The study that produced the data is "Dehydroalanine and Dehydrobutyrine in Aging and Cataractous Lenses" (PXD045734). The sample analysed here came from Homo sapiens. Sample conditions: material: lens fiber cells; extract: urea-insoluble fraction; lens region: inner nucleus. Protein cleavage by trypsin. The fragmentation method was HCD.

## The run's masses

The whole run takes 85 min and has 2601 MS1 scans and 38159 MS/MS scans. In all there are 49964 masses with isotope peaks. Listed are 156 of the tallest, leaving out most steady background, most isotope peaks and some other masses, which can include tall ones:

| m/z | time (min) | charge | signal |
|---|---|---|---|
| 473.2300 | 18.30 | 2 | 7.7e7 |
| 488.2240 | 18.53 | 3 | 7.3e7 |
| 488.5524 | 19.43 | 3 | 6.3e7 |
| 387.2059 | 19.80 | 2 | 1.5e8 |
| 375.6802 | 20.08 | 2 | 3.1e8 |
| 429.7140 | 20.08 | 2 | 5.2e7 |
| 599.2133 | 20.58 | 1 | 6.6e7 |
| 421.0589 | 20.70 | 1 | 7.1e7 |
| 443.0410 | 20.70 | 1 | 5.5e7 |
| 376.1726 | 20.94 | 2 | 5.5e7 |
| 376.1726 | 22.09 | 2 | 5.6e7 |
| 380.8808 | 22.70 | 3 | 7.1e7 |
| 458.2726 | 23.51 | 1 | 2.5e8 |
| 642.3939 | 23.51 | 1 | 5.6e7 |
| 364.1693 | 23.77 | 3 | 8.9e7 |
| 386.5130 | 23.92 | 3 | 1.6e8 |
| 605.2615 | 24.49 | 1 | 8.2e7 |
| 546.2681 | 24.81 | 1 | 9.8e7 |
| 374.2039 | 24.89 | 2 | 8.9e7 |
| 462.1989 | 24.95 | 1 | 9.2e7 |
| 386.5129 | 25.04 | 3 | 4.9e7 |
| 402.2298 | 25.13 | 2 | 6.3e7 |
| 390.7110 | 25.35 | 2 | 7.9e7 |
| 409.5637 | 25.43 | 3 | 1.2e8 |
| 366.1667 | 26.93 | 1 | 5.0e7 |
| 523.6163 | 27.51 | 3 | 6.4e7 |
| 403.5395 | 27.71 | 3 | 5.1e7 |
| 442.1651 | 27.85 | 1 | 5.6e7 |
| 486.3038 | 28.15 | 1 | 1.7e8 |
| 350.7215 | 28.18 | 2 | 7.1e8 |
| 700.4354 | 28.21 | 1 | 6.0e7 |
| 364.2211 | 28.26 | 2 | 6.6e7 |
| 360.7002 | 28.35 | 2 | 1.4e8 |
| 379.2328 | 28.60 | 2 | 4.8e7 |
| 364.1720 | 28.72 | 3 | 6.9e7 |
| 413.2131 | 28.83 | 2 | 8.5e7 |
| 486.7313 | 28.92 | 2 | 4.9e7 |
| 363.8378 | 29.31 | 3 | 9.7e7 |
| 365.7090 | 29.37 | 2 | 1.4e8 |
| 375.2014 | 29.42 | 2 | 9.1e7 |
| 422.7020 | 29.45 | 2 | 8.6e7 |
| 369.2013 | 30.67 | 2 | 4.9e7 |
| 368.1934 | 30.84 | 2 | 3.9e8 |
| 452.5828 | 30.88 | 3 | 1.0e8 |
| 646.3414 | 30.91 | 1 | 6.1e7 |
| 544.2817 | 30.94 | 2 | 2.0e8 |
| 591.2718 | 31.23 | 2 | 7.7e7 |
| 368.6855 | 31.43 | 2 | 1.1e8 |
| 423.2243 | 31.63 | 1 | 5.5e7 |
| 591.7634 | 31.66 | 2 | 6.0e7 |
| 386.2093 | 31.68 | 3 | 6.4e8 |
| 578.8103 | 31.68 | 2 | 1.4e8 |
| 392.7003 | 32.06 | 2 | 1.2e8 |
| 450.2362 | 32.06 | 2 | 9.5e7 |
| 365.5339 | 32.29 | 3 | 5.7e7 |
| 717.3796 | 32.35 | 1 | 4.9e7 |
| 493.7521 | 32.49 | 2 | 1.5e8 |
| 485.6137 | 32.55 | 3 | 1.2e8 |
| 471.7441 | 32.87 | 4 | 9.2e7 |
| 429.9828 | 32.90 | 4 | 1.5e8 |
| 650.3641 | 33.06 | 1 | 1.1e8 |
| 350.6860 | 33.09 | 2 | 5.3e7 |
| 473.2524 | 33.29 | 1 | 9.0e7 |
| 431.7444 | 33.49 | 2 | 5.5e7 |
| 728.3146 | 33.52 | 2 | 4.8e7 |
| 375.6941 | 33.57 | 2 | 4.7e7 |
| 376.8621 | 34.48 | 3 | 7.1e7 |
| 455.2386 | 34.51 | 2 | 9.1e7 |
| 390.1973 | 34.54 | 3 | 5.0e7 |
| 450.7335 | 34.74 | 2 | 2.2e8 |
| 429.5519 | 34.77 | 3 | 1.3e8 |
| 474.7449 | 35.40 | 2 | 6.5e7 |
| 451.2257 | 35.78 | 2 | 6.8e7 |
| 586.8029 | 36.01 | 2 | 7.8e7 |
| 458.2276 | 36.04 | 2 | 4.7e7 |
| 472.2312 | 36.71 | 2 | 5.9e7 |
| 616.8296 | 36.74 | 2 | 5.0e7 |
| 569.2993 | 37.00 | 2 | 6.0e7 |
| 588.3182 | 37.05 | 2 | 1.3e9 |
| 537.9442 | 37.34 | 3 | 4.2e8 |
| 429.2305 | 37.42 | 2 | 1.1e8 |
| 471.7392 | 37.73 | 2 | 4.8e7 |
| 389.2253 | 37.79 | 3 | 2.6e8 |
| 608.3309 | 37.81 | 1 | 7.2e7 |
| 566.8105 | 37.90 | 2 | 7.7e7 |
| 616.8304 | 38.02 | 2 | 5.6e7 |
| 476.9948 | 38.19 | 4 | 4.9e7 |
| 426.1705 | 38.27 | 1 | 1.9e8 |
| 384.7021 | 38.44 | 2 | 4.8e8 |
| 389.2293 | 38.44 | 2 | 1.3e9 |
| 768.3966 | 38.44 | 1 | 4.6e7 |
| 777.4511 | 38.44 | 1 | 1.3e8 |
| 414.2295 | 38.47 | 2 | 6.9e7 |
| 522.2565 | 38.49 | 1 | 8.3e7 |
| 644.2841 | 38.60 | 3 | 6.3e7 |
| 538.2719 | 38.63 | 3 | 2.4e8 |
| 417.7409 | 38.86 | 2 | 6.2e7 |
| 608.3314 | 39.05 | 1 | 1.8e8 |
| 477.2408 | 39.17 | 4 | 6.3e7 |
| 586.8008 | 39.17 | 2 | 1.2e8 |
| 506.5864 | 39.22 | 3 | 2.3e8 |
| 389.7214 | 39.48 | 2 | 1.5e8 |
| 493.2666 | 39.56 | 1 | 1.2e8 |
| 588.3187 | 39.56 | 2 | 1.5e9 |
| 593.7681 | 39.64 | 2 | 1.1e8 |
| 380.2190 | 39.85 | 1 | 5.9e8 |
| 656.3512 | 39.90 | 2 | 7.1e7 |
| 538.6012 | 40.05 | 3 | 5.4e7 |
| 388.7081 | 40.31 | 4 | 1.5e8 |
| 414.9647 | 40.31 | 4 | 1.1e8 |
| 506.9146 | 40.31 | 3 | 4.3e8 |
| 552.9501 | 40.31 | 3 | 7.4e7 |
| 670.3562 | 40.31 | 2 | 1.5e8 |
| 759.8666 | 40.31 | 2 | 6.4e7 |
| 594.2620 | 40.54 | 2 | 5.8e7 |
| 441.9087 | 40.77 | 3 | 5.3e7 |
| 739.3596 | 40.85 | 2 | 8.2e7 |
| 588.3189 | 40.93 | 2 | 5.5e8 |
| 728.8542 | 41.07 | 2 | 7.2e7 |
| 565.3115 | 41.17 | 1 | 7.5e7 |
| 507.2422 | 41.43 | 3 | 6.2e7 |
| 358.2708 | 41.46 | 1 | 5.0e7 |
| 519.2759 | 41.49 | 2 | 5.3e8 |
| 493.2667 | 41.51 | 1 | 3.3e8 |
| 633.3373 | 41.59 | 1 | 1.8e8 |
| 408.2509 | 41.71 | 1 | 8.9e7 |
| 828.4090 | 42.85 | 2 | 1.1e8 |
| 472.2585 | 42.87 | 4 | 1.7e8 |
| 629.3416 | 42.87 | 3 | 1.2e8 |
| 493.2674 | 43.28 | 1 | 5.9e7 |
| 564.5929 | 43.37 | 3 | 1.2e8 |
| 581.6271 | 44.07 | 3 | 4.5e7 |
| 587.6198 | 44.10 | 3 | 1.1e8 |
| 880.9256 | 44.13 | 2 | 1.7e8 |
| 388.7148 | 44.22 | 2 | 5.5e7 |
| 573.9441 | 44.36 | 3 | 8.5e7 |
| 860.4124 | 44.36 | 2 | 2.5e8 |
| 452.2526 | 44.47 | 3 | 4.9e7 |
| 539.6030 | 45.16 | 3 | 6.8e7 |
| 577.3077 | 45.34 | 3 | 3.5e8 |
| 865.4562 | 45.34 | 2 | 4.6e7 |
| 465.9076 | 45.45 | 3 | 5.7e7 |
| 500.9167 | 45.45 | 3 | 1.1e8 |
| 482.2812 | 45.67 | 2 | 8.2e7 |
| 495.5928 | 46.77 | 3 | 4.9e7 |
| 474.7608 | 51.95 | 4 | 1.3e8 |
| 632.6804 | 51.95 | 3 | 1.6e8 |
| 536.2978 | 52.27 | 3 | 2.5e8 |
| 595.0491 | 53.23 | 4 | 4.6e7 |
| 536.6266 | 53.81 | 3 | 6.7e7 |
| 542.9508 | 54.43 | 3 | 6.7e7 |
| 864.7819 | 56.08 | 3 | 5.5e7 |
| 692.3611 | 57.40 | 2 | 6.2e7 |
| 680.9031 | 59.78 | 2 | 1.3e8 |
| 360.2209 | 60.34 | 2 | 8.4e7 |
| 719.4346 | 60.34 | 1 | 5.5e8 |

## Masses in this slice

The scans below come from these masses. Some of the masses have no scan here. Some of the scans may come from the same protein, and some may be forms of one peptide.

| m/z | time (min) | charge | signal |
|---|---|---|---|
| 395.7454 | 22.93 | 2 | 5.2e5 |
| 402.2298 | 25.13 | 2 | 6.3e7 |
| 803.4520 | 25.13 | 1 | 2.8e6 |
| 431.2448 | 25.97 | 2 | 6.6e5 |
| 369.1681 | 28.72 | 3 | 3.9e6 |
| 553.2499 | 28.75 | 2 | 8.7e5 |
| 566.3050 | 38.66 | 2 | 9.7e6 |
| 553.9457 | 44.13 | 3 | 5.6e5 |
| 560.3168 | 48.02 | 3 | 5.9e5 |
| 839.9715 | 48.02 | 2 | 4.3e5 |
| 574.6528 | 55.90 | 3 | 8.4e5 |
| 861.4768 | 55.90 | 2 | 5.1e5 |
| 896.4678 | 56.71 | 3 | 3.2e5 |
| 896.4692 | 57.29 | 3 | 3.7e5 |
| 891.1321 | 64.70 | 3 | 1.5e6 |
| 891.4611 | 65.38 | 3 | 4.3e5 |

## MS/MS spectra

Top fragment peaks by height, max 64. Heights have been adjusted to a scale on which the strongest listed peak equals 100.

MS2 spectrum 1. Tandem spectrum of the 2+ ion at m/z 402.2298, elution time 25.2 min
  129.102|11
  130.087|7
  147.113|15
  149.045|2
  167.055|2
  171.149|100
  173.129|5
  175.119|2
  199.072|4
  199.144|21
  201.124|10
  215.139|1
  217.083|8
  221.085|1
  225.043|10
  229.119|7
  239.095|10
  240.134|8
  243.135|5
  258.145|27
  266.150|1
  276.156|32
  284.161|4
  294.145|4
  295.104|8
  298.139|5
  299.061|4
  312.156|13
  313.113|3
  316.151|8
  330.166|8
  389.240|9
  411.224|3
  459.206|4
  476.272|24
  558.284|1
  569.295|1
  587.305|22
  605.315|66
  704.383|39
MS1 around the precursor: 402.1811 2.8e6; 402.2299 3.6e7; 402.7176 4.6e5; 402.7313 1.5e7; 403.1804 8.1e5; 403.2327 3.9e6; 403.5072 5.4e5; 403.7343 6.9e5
Best candidate: VVESIEK (near certain)
Protein: Filensin (BFSP1, Q12934) (or a close relative)
Marked peaks: 171.149 -> a2, 605.315 -> y5, 704.383 -> y6, 276.156 -> y2, 258.145 -> y2-H2O, 476.272 -> y4, 587.305 -> y5-H2O, 199.144 -> b2, 147.113 -> y1, 312.156 -> internal ESI-H2O, 129.102 -> y1-H2O, 201.124 -> internal SI, 389.240 -> y3, 330.166 -> internal ESI, 316.151 -> internal VES, 217.083 -> internal ES, 130.087 -> y1-NH3, 229.119 -> internal VE, 173.129 -> internal SI-CO, 243.135 -> internal IE, 298.139 -> internal VES-H2O, 459.206 -> internal ESIE, 199.072 -> internal ES-H2O, 215.139 -> internal IE-CO

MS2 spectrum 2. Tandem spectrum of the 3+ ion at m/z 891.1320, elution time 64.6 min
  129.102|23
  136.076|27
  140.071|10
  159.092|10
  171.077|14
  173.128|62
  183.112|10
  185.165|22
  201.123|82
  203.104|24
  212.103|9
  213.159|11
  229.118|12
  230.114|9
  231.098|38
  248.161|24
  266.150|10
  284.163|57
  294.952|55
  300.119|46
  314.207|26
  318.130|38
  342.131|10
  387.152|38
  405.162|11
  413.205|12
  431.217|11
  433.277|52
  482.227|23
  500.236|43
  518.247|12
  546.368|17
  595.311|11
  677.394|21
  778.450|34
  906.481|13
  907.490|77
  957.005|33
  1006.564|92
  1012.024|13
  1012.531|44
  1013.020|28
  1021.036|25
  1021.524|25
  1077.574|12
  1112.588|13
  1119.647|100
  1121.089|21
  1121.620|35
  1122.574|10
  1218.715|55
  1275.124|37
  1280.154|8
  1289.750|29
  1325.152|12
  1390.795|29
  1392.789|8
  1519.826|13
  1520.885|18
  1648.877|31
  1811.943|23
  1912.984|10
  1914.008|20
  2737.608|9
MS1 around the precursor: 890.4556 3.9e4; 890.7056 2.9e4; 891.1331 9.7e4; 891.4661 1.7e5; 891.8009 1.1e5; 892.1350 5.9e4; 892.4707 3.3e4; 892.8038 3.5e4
Best candidate: ISTESIQTYEETAVIVETMIGKTK (near certain)
Protein: Filensin (BFSP1, Q12934)
Marked peaks: 1119.647 -> y10, 1006.564 -> y9, 201.123 -> b2, 907.490 -> y8, 173.128 -> a2, 284.163 -> b3-H2O, 1218.715 -> y11, 433.277 -> y4, 300.119 -> internal STE-H2O, 1012.531 -> y18-NH3^2, 500.236 -> b5-H2O, 318.130 -> internal STE, 231.098 -> internal TE, 778.450 -> y7, 957.005 -> y17^2, 1648.877 -> y15, 1289.750 -> y12, 1390.795 -> y13, 136.076 -> imm. Y, 1021.036 -> y18^2, 248.161 -> y2, 203.104 -> internal TE-CO, 1811.943 -> y16, 129.102 -> y1-H2O, 185.165 -> internal VI-CO, 1121.089 -> y20^2, 677.394 -> y6, 546.368 -> y5, 906.481 -> y16^2, 1519.826 -> y14, 1012.024 -> y18-H2O^2, 1112.588 -> y20-NH3^2, 518.247 -> b5, 413.205 -> b4-H2O, 1077.574 -> y19^2, 229.118 -> internal VE, 431.217 -> b4, 405.162 -> internal STES, 213.159 -> internal VI, 1912.984 -> y17, 183.112 -> b2-H2O, 230.114 -> internal QT, 212.103 -> internal QT-H2O

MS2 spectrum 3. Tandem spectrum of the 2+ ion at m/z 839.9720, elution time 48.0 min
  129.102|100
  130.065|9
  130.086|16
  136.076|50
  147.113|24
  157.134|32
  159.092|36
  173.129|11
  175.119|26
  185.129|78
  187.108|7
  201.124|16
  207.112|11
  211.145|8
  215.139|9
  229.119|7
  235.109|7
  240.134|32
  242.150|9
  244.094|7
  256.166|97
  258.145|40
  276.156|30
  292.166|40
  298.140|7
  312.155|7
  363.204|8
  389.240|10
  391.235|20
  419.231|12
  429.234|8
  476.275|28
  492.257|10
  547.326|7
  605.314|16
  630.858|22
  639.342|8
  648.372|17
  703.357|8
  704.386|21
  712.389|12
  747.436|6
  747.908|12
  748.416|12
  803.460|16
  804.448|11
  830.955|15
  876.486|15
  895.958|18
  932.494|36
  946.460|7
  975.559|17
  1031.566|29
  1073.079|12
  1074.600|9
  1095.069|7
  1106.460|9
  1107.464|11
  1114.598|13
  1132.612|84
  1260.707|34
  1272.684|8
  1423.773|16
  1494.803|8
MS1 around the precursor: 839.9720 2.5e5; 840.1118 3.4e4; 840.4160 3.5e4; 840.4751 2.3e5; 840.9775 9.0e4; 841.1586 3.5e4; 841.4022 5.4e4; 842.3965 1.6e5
Compared with scan 1, this peptide measures about 875.48 Da heavier. Shared peaks include that scan's y1, y2, y3, y4, y5 and y6.
Best candidate: ALAYKTVEVVESIEK (near certain)
Protein: Filensin (BFSP1, Q12934)
Marked peaks: 129.102 -> y1-H2O, 256.166 -> b3, 1132.612 -> y10, 185.129 -> b2, 136.076 -> imm. Y, 292.166 -> internal YK, 258.145 -> y2-H2O, 932.494 -> y8, 1260.707 -> y11, 157.134 -> a2, 276.156 -> y2, 1031.566 -> y9, 476.275 -> y4, 147.113 -> y1, 630.858 -> y11^2, 704.386 -> y6, 391.235 -> a4, 975.559 -> b9, 648.372 -> b6, 201.124 -> internal TV, 803.460 -> y7, 605.314 -> y5, 1423.773 -> y12, 130.086 -> y1-NH3, 876.486 -> b8, 830.955 -> parent-H2O^2, 1114.598 -> y10-H2O, 748.416 -> y13^2 iso1, 419.231 -> b4, 712.389 -> y12^2, 747.908 -> y13^2, 804.448 -> y14^2, 207.112 -> internal AY-CO, 173.129 -> internal TV-CO, 389.240 -> y3, 1494.803 -> y13, 1272.684 -> b12-H2O, 429.234 -> internal TVEV, 363.204 -> internal AYK, 235.109 -> internal AY, 229.119 -> internal VE, 547.326 -> b5, 747.436 -> b7

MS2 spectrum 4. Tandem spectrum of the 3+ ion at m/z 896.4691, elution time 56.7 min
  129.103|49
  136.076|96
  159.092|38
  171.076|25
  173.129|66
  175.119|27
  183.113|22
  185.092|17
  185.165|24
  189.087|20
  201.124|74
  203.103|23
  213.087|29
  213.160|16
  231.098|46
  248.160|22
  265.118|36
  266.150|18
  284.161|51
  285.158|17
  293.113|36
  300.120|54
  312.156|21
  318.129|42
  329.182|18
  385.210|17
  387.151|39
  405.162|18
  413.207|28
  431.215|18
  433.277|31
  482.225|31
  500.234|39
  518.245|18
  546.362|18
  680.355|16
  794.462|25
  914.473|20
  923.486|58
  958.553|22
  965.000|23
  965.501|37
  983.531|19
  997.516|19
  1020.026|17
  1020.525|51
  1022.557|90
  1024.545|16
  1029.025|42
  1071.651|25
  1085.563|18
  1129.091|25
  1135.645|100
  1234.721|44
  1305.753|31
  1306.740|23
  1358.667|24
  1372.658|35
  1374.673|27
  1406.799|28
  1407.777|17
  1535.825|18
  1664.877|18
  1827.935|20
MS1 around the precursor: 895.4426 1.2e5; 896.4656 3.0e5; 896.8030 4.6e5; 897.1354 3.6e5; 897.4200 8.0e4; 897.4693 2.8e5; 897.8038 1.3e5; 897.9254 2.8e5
Compared with scan 2, this peptide measures about 16.01 Da heavier. Recurring here: scan 2's b2, b4, b5, y2, y4 and y5. Shifted by that mass: that scan's y8 to 923.486, y9 to 1022.557, y10 to 1135.645, y11 to 1234.721, y12 to 1305.753.
Best candidate: ISTESIQTYEETAVIVETM[Oxidation]IGKTK (near certain)
Protein: Filensin (BFSP1, Q12934)
Marked peaks: 1135.645 -> y10, 136.076 -> imm. Y, 1022.557 -> y9, 201.124 -> b2, 173.129 -> a2, 923.486 -> y8, 300.120 -> internal STE-H2O, 284.161 -> b3-H2O, 1020.525 -> y18-NH3^2, 129.103 -> y1-H2O, 231.098 -> internal TE, 1234.721 -> y11, 318.129 -> internal STE, 1029.025 -> y18^2, 500.234 -> b5-H2O, 965.501 -> y17^2 iso1, 265.118 -> internal TY, 293.113 -> internal YE, 1305.753 -> y12, 433.277 -> y4, 213.087 -> internal TE-H2O, 413.207 -> b4-H2O, 1406.799 -> y13, 1129.091 -> y20^2, 171.076 -> internal ST-H2O, 185.165 -> internal VI-CO, 965.000 -> y17^2, 203.103 -> internal TE-CO, 248.160 -> y2, 958.553 -> y9-CH4SO, 183.113 -> b2-H2O, 914.473 -> y16^2, 1827.935 -> y16, 189.087 -> internal ST, 431.215 -> b4, 405.162 -> internal STES, 1664.877 -> y15, 546.362 -> y5, 1535.825 -> y14, 518.245 -> b5, 1085.563 -> y19^2, 329.182 -> internal SIQ, 1020.026 -> y18-H2O^2, 213.160 -> internal VI

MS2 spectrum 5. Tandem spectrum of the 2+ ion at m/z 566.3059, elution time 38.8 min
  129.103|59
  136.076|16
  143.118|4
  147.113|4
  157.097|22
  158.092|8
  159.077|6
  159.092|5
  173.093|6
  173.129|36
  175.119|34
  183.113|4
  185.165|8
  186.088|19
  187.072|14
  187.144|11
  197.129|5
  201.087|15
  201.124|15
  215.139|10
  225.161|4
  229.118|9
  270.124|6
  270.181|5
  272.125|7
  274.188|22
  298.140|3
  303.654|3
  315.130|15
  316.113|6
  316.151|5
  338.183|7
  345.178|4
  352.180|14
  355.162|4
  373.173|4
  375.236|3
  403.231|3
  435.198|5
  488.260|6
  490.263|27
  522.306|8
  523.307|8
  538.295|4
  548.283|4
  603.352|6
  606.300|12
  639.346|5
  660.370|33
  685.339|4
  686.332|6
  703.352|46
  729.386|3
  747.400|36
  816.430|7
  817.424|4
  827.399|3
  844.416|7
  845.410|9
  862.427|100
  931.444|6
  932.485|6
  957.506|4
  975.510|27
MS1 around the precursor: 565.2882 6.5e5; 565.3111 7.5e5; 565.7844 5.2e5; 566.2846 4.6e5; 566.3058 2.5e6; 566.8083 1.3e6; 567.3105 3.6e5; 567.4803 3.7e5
Best candidate: KAEEALSDLR (very likely)
Protein: Ras and EF-hand domain-containing protein (RASEF, Q8IZ41)
Marked peaks: 175.119 -> y1, 490.263 -> y4, 158.092 -> y1-NH3, 844.416 -> b8, 932.485 -> y8, 603.352 -> y5, 957.506 -> b9, 183.113 -> b2-NH3, 827.399 -> b8-NH3, 403.231 -> y3, 729.386 -> b7

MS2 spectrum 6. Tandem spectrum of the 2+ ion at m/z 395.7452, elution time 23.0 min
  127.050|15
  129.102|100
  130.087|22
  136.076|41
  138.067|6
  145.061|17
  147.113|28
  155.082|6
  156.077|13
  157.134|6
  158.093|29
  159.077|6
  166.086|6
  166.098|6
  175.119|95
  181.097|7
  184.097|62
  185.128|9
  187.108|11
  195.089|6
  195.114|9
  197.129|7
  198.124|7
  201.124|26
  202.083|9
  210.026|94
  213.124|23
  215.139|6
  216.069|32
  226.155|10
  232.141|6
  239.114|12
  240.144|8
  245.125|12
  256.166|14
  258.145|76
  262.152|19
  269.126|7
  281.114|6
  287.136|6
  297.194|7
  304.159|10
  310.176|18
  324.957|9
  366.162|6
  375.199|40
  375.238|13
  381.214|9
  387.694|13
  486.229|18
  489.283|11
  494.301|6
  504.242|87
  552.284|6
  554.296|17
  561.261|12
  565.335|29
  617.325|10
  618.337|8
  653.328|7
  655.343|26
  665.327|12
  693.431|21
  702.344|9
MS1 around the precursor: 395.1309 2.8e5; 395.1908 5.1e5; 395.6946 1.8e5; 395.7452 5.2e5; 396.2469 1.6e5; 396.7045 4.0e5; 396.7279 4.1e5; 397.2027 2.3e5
Best candidate: PKALAYK (near certain)
Protein: Filensin (BFSP1, Q12934)
Marked peaks: 129.102 -> y1-H2O, 136.076 -> imm. Y, 565.335 -> y5, 147.113 -> y1, 130.087 -> y1-NH3, 693.431 -> y6, 310.176 -> y2, 226.155 -> b2, 381.214 -> y3, 197.129 -> b4-NH3^2, 297.194 -> b3, 494.301 -> y4

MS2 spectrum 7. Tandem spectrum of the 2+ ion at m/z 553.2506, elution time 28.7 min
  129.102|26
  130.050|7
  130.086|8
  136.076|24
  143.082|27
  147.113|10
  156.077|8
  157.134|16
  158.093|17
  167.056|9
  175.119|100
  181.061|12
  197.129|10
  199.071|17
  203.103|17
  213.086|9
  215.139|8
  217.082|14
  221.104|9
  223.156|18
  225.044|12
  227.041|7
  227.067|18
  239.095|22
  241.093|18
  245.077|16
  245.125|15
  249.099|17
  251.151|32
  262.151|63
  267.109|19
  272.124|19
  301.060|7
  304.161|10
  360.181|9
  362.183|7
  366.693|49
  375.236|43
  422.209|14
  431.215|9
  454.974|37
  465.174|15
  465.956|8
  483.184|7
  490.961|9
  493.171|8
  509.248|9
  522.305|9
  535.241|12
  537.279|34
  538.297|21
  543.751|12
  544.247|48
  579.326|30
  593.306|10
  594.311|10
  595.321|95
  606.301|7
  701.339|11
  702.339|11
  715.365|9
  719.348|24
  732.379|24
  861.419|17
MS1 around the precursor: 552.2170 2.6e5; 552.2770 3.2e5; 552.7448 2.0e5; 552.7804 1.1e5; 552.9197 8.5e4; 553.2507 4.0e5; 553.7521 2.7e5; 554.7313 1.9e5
Best candidate: Q[Deamidated]DEHGYISR (near certain)
Protein: Heat shock protein beta-1 (HSPB1, P04792)
Marked peaks: 175.119 -> y1, 595.321 -> y5, 262.151 -> y2, 366.693 -> y6^2, 544.247 -> parent-H2O^2, 375.236 -> y3, 136.076 -> imm. Y, 732.379 -> y6, 538.297 -> y4, 267.109 -> internal EH, 227.067 -> b2-H2O, 861.419 -> y7, 249.099 -> internal EH-H2O, 158.093 -> y1-NH3, 245.077 -> b2, 245.125 -> y2-NH3, 422.209 -> y7-H2O^2, 217.082 -> a2, 431.215 -> y7^2, 493.171 -> b4-H2O

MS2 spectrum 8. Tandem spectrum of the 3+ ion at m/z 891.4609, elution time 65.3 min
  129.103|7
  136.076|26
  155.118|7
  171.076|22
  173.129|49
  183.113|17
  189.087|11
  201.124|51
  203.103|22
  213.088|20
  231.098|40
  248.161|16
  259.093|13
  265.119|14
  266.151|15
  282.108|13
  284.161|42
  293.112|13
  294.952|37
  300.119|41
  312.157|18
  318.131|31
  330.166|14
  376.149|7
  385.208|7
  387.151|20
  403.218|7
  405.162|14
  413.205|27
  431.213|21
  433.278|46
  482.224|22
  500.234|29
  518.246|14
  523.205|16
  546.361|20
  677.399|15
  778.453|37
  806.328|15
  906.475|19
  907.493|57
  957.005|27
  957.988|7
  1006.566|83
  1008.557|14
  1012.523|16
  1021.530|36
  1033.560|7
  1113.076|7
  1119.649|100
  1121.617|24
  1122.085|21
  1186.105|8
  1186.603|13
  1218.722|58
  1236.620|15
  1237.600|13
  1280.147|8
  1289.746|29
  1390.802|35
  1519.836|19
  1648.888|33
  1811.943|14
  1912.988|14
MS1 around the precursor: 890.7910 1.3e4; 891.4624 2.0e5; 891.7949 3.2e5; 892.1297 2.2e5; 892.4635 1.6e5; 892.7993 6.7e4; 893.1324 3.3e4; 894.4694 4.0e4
Relative to scan 2, this peptide measures about 0.99 Da heavier. Recurring here: that scan's y12, y13, y14, y15, y16, y16^2, y17 and y17^2. Shifted by that mass, divided by the ion's charge: that scan's y18^2 to 1021.530.
Best candidate: ISTESIQ[Deamidated]TYEETAVIVETMIGKTK (near certain)
Protein: Filensin (BFSP1, Q12934)
Marked peaks: 1119.649 -> y10, 1006.566 -> y9, 1218.722 -> y11, 907.493 -> y8, 201.124 -> b2, 173.129 -> a2, 433.278 -> y4, 284.161 -> b3-H2O, 300.119 -> internal STE-H2O, 231.098 -> internal TE, 778.453 -> y7, 1021.530 -> y18^2, 1390.802 -> y13, 1648.888 -> y15, 318.131 -> internal STE, 1289.746 -> y12, 500.234 -> b5-H2O, 413.205 -> b4-H2O, 957.005 -> y17^2, 136.076 -> imm. Y, 203.103 -> internal TE-CO, 171.076 -> internal ST-H2O, 431.213 -> b4, 546.361 -> y5, 213.088 -> internal TE-H2O, 906.475 -> y16^2, 1519.836 -> y14, 312.157 -> internal ESI-H2O, 183.113 -> b2-H2O, 523.205 -> internal Q[Deamidated]TYE, 248.161 -> y2, 1012.523 -> y18-H2O^2, 677.399 -> y6, 1236.620 -> y22^2, 518.246 -> b5, 330.166 -> internal ESI, 405.162 -> internal STES, 1811.943 -> y16, 1912.988 -> y17, 265.119 -> internal TY, 1186.603 -> y21^2 iso1, 293.112 -> internal YE, 259.093 -> internal EE, 189.087 -> internal ST, 1186.105 -> y21^2, 1280.147 -> y23^2, 1113.076 -> y20-NH3^2, 403.218 -> a4, 129.103 -> y1-H2O

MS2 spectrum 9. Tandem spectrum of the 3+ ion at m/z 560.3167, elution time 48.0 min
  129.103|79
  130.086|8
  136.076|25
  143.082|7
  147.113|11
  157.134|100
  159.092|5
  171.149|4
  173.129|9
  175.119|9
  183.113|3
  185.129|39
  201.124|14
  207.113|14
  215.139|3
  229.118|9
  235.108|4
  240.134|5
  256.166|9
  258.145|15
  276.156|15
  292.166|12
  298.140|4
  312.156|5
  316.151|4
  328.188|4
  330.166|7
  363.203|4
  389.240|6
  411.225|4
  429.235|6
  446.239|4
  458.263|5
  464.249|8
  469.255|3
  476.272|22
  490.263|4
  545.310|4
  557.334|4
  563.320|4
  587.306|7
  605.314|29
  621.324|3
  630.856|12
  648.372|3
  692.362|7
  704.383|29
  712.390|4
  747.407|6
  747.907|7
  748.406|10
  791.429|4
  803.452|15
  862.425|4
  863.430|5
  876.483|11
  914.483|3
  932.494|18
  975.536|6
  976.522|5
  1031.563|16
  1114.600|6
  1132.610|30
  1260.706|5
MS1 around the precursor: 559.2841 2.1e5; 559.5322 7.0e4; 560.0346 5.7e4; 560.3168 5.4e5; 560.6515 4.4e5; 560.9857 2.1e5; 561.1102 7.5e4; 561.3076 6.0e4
Same neutral mass as scan 3, in a different charge state and at about the same time. The peaks in common include scan 3's y7, y8, y9, y10, y11, y11^2, y12^2 and y13^2.
Best candidate: ALAYKTVEVVESIEK (near certain)
Protein: Filensin (BFSP1, Q12934)
Marked peaks: 157.134 -> a2, 129.103 -> y1-H2O, 185.129 -> b2, 1132.610 -> y10, 704.383 -> y6, 605.314 -> y5, 136.076 -> imm. Y, 476.272 -> y4, 932.494 -> y8, 1031.563 -> y9, 276.156 -> y2, 803.452 -> y7, 258.145 -> y2-H2O, 201.124 -> internal TV, 207.113 -> internal AY-CO, 292.166 -> internal YK, 630.856 -> y11^2, 147.113 -> y1, 876.483 -> b8, 748.406 -> y13^2 iso1, 173.129 -> internal TV-CO, 229.118 -> internal VE, 256.166 -> b3, 464.249 -> internal AYKT, 130.086 -> y1-NH3, 747.907 -> y13^2, 330.166 -> internal TVE, 587.306 -> y5-H2O, 1114.600 -> y10-H2O, 389.240 -> y3, 429.235 -> internal TVEV, 312.156 -> internal TVE-H2O, 458.263 -> y4-H2O, 1260.706 -> y11, 316.151 -> internal VES, 712.390 -> y12^2, 363.203 -> internal AYK, 235.108 -> internal AY, 328.188 -> internal VEV, 298.140 -> internal VES-H2O, 914.483 -> y8-H2O, 183.113 -> internal TV-H2O, 648.372 -> b6

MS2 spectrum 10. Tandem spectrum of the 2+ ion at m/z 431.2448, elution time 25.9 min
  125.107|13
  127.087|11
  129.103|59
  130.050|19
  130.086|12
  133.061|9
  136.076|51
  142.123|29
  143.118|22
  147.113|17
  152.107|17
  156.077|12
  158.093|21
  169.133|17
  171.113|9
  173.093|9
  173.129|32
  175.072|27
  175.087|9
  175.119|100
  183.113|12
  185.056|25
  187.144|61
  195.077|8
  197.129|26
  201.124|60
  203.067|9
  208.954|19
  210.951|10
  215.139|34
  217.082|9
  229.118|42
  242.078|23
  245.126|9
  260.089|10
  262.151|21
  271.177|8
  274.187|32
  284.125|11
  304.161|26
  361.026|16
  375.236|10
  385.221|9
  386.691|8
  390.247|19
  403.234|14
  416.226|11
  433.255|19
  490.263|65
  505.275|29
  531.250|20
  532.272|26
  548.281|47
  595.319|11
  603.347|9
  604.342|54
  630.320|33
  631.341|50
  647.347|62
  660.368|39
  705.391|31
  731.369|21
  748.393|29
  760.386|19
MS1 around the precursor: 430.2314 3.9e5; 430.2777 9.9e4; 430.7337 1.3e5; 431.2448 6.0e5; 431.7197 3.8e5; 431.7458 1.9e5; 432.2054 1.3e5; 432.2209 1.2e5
Best candidate: LTVDK[Carbamyl]SR (very likely)
Protein: Immunoglobulin gamma-1 heavy chain (P0DOX5) (or a close relative)
Marked peaks: 175.119 -> y1, 647.347 -> y5, 187.144 -> a2, 548.281 -> y4, 215.139 -> b2, 630.320 -> y5-NH3, 748.393 -> y6, 197.129 -> b2-H2O, 731.369 -> y6-NH3, 262.151 -> y2, 158.093 -> y1-NH3, 531.250 -> y4-NH3, 433.255 -> y3, 416.226 -> y3-NH3, 245.126 -> y2-NH3

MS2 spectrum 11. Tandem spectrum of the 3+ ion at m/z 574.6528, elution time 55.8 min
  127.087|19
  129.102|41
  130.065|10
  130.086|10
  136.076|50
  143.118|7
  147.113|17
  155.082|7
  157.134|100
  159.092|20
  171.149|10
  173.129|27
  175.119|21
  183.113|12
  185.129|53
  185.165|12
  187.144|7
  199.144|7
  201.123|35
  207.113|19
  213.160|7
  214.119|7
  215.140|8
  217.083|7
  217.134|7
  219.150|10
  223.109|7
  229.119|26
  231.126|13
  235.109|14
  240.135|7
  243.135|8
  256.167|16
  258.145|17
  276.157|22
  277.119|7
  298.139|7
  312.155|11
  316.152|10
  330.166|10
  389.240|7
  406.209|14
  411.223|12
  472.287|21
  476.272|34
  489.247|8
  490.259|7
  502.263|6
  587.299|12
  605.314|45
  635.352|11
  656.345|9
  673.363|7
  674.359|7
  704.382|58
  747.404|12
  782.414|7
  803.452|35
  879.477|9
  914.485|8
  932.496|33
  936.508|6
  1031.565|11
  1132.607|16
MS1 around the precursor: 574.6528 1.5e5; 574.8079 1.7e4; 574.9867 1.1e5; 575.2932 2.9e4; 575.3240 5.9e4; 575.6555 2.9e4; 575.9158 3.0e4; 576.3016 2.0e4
Best candidate: no reliable match

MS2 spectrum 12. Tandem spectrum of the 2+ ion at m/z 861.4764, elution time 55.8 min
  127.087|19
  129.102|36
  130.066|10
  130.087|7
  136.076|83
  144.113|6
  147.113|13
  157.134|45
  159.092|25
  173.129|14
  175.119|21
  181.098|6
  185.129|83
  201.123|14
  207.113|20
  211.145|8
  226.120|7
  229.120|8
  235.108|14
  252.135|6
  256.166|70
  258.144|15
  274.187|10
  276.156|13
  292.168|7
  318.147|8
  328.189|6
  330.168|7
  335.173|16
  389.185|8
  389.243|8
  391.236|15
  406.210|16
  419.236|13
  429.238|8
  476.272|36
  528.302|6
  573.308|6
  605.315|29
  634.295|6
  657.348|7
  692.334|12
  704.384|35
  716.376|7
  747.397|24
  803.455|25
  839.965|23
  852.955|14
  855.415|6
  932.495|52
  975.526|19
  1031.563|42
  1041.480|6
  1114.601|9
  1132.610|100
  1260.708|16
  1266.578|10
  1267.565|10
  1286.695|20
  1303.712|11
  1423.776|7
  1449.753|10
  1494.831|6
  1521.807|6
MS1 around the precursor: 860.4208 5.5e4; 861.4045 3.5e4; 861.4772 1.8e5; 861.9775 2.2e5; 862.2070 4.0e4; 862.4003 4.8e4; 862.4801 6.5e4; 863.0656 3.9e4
Relative to scan 3, the neutral mass is about 43.01 Da heavier. Recurring here: scan 3's y3, y4, y5, y6, y7, y8, y9 and y10. Moved by the same mass: that scan's y11 to 1303.712.
Best candidate: ALAYK[Carbamyl]TVEVVESIEK (very likely)
Protein: Filensin (BFSP1, Q12934)
Marked peaks: 1132.610 -> y10, 136.076 -> imm. Y, 185.129 -> b2, 256.166 -> b3, 932.495 -> y8, 157.134 -> a2, 1031.563 -> y9, 129.102 -> y1-H2O, 476.272 -> y4, 704.384 -> y6, 605.315 -> y5, 803.455 -> y7, 207.113 -> internal AY-CO, 1286.695 -> y11-NH3, 335.173 -> internal YK[Carbamyl], 406.210 -> internal AYK[Carbamyl], 258.144 -> y2-H2O, 201.123 -> internal TV, 235.108 -> internal AY, 852.955 -> parent-NH3^2, 173.129 -> internal TV-CO, 276.156 -> y2, 147.113 -> y1, 1303.712 -> y11, 1449.753 -> y12-NH3, 1114.601 -> y10-H2O, 229.120 -> internal VE, 429.238 -> internal TVEV, 389.243 -> y3, 130.087 -> y1-NH3, 330.168 -> internal TVE, 573.308 -> b5-NH3, 328.189 -> internal VEV

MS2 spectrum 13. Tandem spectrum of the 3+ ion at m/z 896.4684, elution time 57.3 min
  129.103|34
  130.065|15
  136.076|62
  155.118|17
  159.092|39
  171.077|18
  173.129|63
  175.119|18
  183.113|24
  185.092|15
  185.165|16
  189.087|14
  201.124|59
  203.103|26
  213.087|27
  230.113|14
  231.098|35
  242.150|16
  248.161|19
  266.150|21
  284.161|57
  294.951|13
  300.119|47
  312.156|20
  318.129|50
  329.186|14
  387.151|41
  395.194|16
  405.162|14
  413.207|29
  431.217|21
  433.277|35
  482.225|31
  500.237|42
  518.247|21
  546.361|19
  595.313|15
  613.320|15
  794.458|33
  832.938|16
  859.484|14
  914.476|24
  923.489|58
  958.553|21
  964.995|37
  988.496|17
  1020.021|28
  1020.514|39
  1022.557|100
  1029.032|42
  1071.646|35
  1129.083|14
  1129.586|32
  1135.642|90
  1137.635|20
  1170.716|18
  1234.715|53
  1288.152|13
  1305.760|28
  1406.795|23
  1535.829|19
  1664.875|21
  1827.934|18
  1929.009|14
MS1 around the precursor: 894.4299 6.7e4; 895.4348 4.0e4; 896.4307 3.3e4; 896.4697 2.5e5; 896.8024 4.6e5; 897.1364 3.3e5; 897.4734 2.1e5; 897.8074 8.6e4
Same precursor as scan 4. The peaks in common include that scan's y13, y14, y15, y16, y16^2, y17^2, y18^2 and y20^2.
Best candidate: ISTESIQTYEETAVIVETM[Oxidation]IGKTK (near certain)
Protein: Filensin (BFSP1, Q12934)
Marked peaks: 1022.557 -> y9, 1135.642 -> y10, 173.129 -> a2, 136.076 -> imm. Y, 201.124 -> b2, 923.489 -> y8, 284.161 -> b3-H2O, 1234.715 -> y11, 318.129 -> internal STE, 300.119 -> internal STE-H2O, 1029.032 -> y18^2, 500.237 -> b5-H2O, 1020.514 -> y18-NH3^2, 964.995 -> y17^2, 1071.646 -> y10-CH4SO, 433.277 -> y4, 231.098 -> internal TE, 129.103 -> y1-H2O, 794.458 -> y7, 1129.586 -> y20^2 iso1, 413.207 -> b4-H2O, 1305.760 -> y12, 1020.021 -> y18-H2O^2, 213.087 -> internal TE-H2O, 203.103 -> internal TE-CO, 183.113 -> b2-H2O, 914.476 -> y16^2, 1406.795 -> y13, 1664.875 -> y15, 958.553 -> y9-CH4SO, 431.217 -> b4, 518.247 -> b5, 546.361 -> y5, 248.161 -> y2, 1535.829 -> y14, 1170.716 -> y11-CH4SO, 171.077 -> internal ST-H2O, 1827.934 -> y16, 242.150 -> internal IQ, 832.938 -> y15^2, 613.320 -> b6-H2O, 189.087 -> internal ST, 230.113 -> internal QT, 1129.083 -> y20^2, 405.162 -> internal STES, 329.186 -> internal SIQ, 1929.009 -> y17

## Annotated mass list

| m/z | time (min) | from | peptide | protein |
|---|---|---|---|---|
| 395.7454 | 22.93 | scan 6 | PKALAYK | BFSP1 |
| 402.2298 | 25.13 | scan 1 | VVESIEK | BFSP1 (or a close relative) |
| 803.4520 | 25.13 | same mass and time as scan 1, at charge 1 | VVESIEK | BFSP1 (or a close relative) |
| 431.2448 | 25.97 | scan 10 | LTVDK[Carbamyl]SR | Immunoglobulin gamma-1 heavy chain (P0DOX5) (or a close relative) |
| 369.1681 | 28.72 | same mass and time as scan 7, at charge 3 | Q[Deamidated]DEHGYISR | HSPB1 |
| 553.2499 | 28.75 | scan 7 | Q[Deamidated]DEHGYISR | HSPB1 |
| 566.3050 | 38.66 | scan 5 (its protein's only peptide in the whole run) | KAEEALSDLR | RASEF (rests on one peptide) |
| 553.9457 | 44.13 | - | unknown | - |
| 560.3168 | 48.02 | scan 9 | ALAYKTVEVVESIEK | BFSP1 |
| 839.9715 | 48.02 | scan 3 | ALAYKTVEVVESIEK | BFSP1 |
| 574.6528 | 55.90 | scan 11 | unknown | - |
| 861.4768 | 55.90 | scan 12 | ALAYK[Carbamyl]TVEVVESIEK | BFSP1 |
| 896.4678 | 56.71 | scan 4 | ISTESIQTYEETAVIVETM[Oxidation]IGKTK | BFSP1 |
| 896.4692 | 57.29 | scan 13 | ISTESIQTYEETAVIVETM[Oxidation]IGKTK | BFSP1 |
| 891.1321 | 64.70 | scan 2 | ISTESIQTYEETAVIVETMIGKTK | BFSP1 |
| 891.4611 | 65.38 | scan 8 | ISTESIQ[Deamidated]TYEETAVIVETMIGKTK | BFSP1 |

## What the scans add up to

- Scans 1, 2, 3, 4, 6, 8, 9, 12 and 13: 4 peptides of Filensin (BFSP1, Q12934). These scans cover residues 614-654 of its 665 residues. 1 of the peptides could also come from a close relative.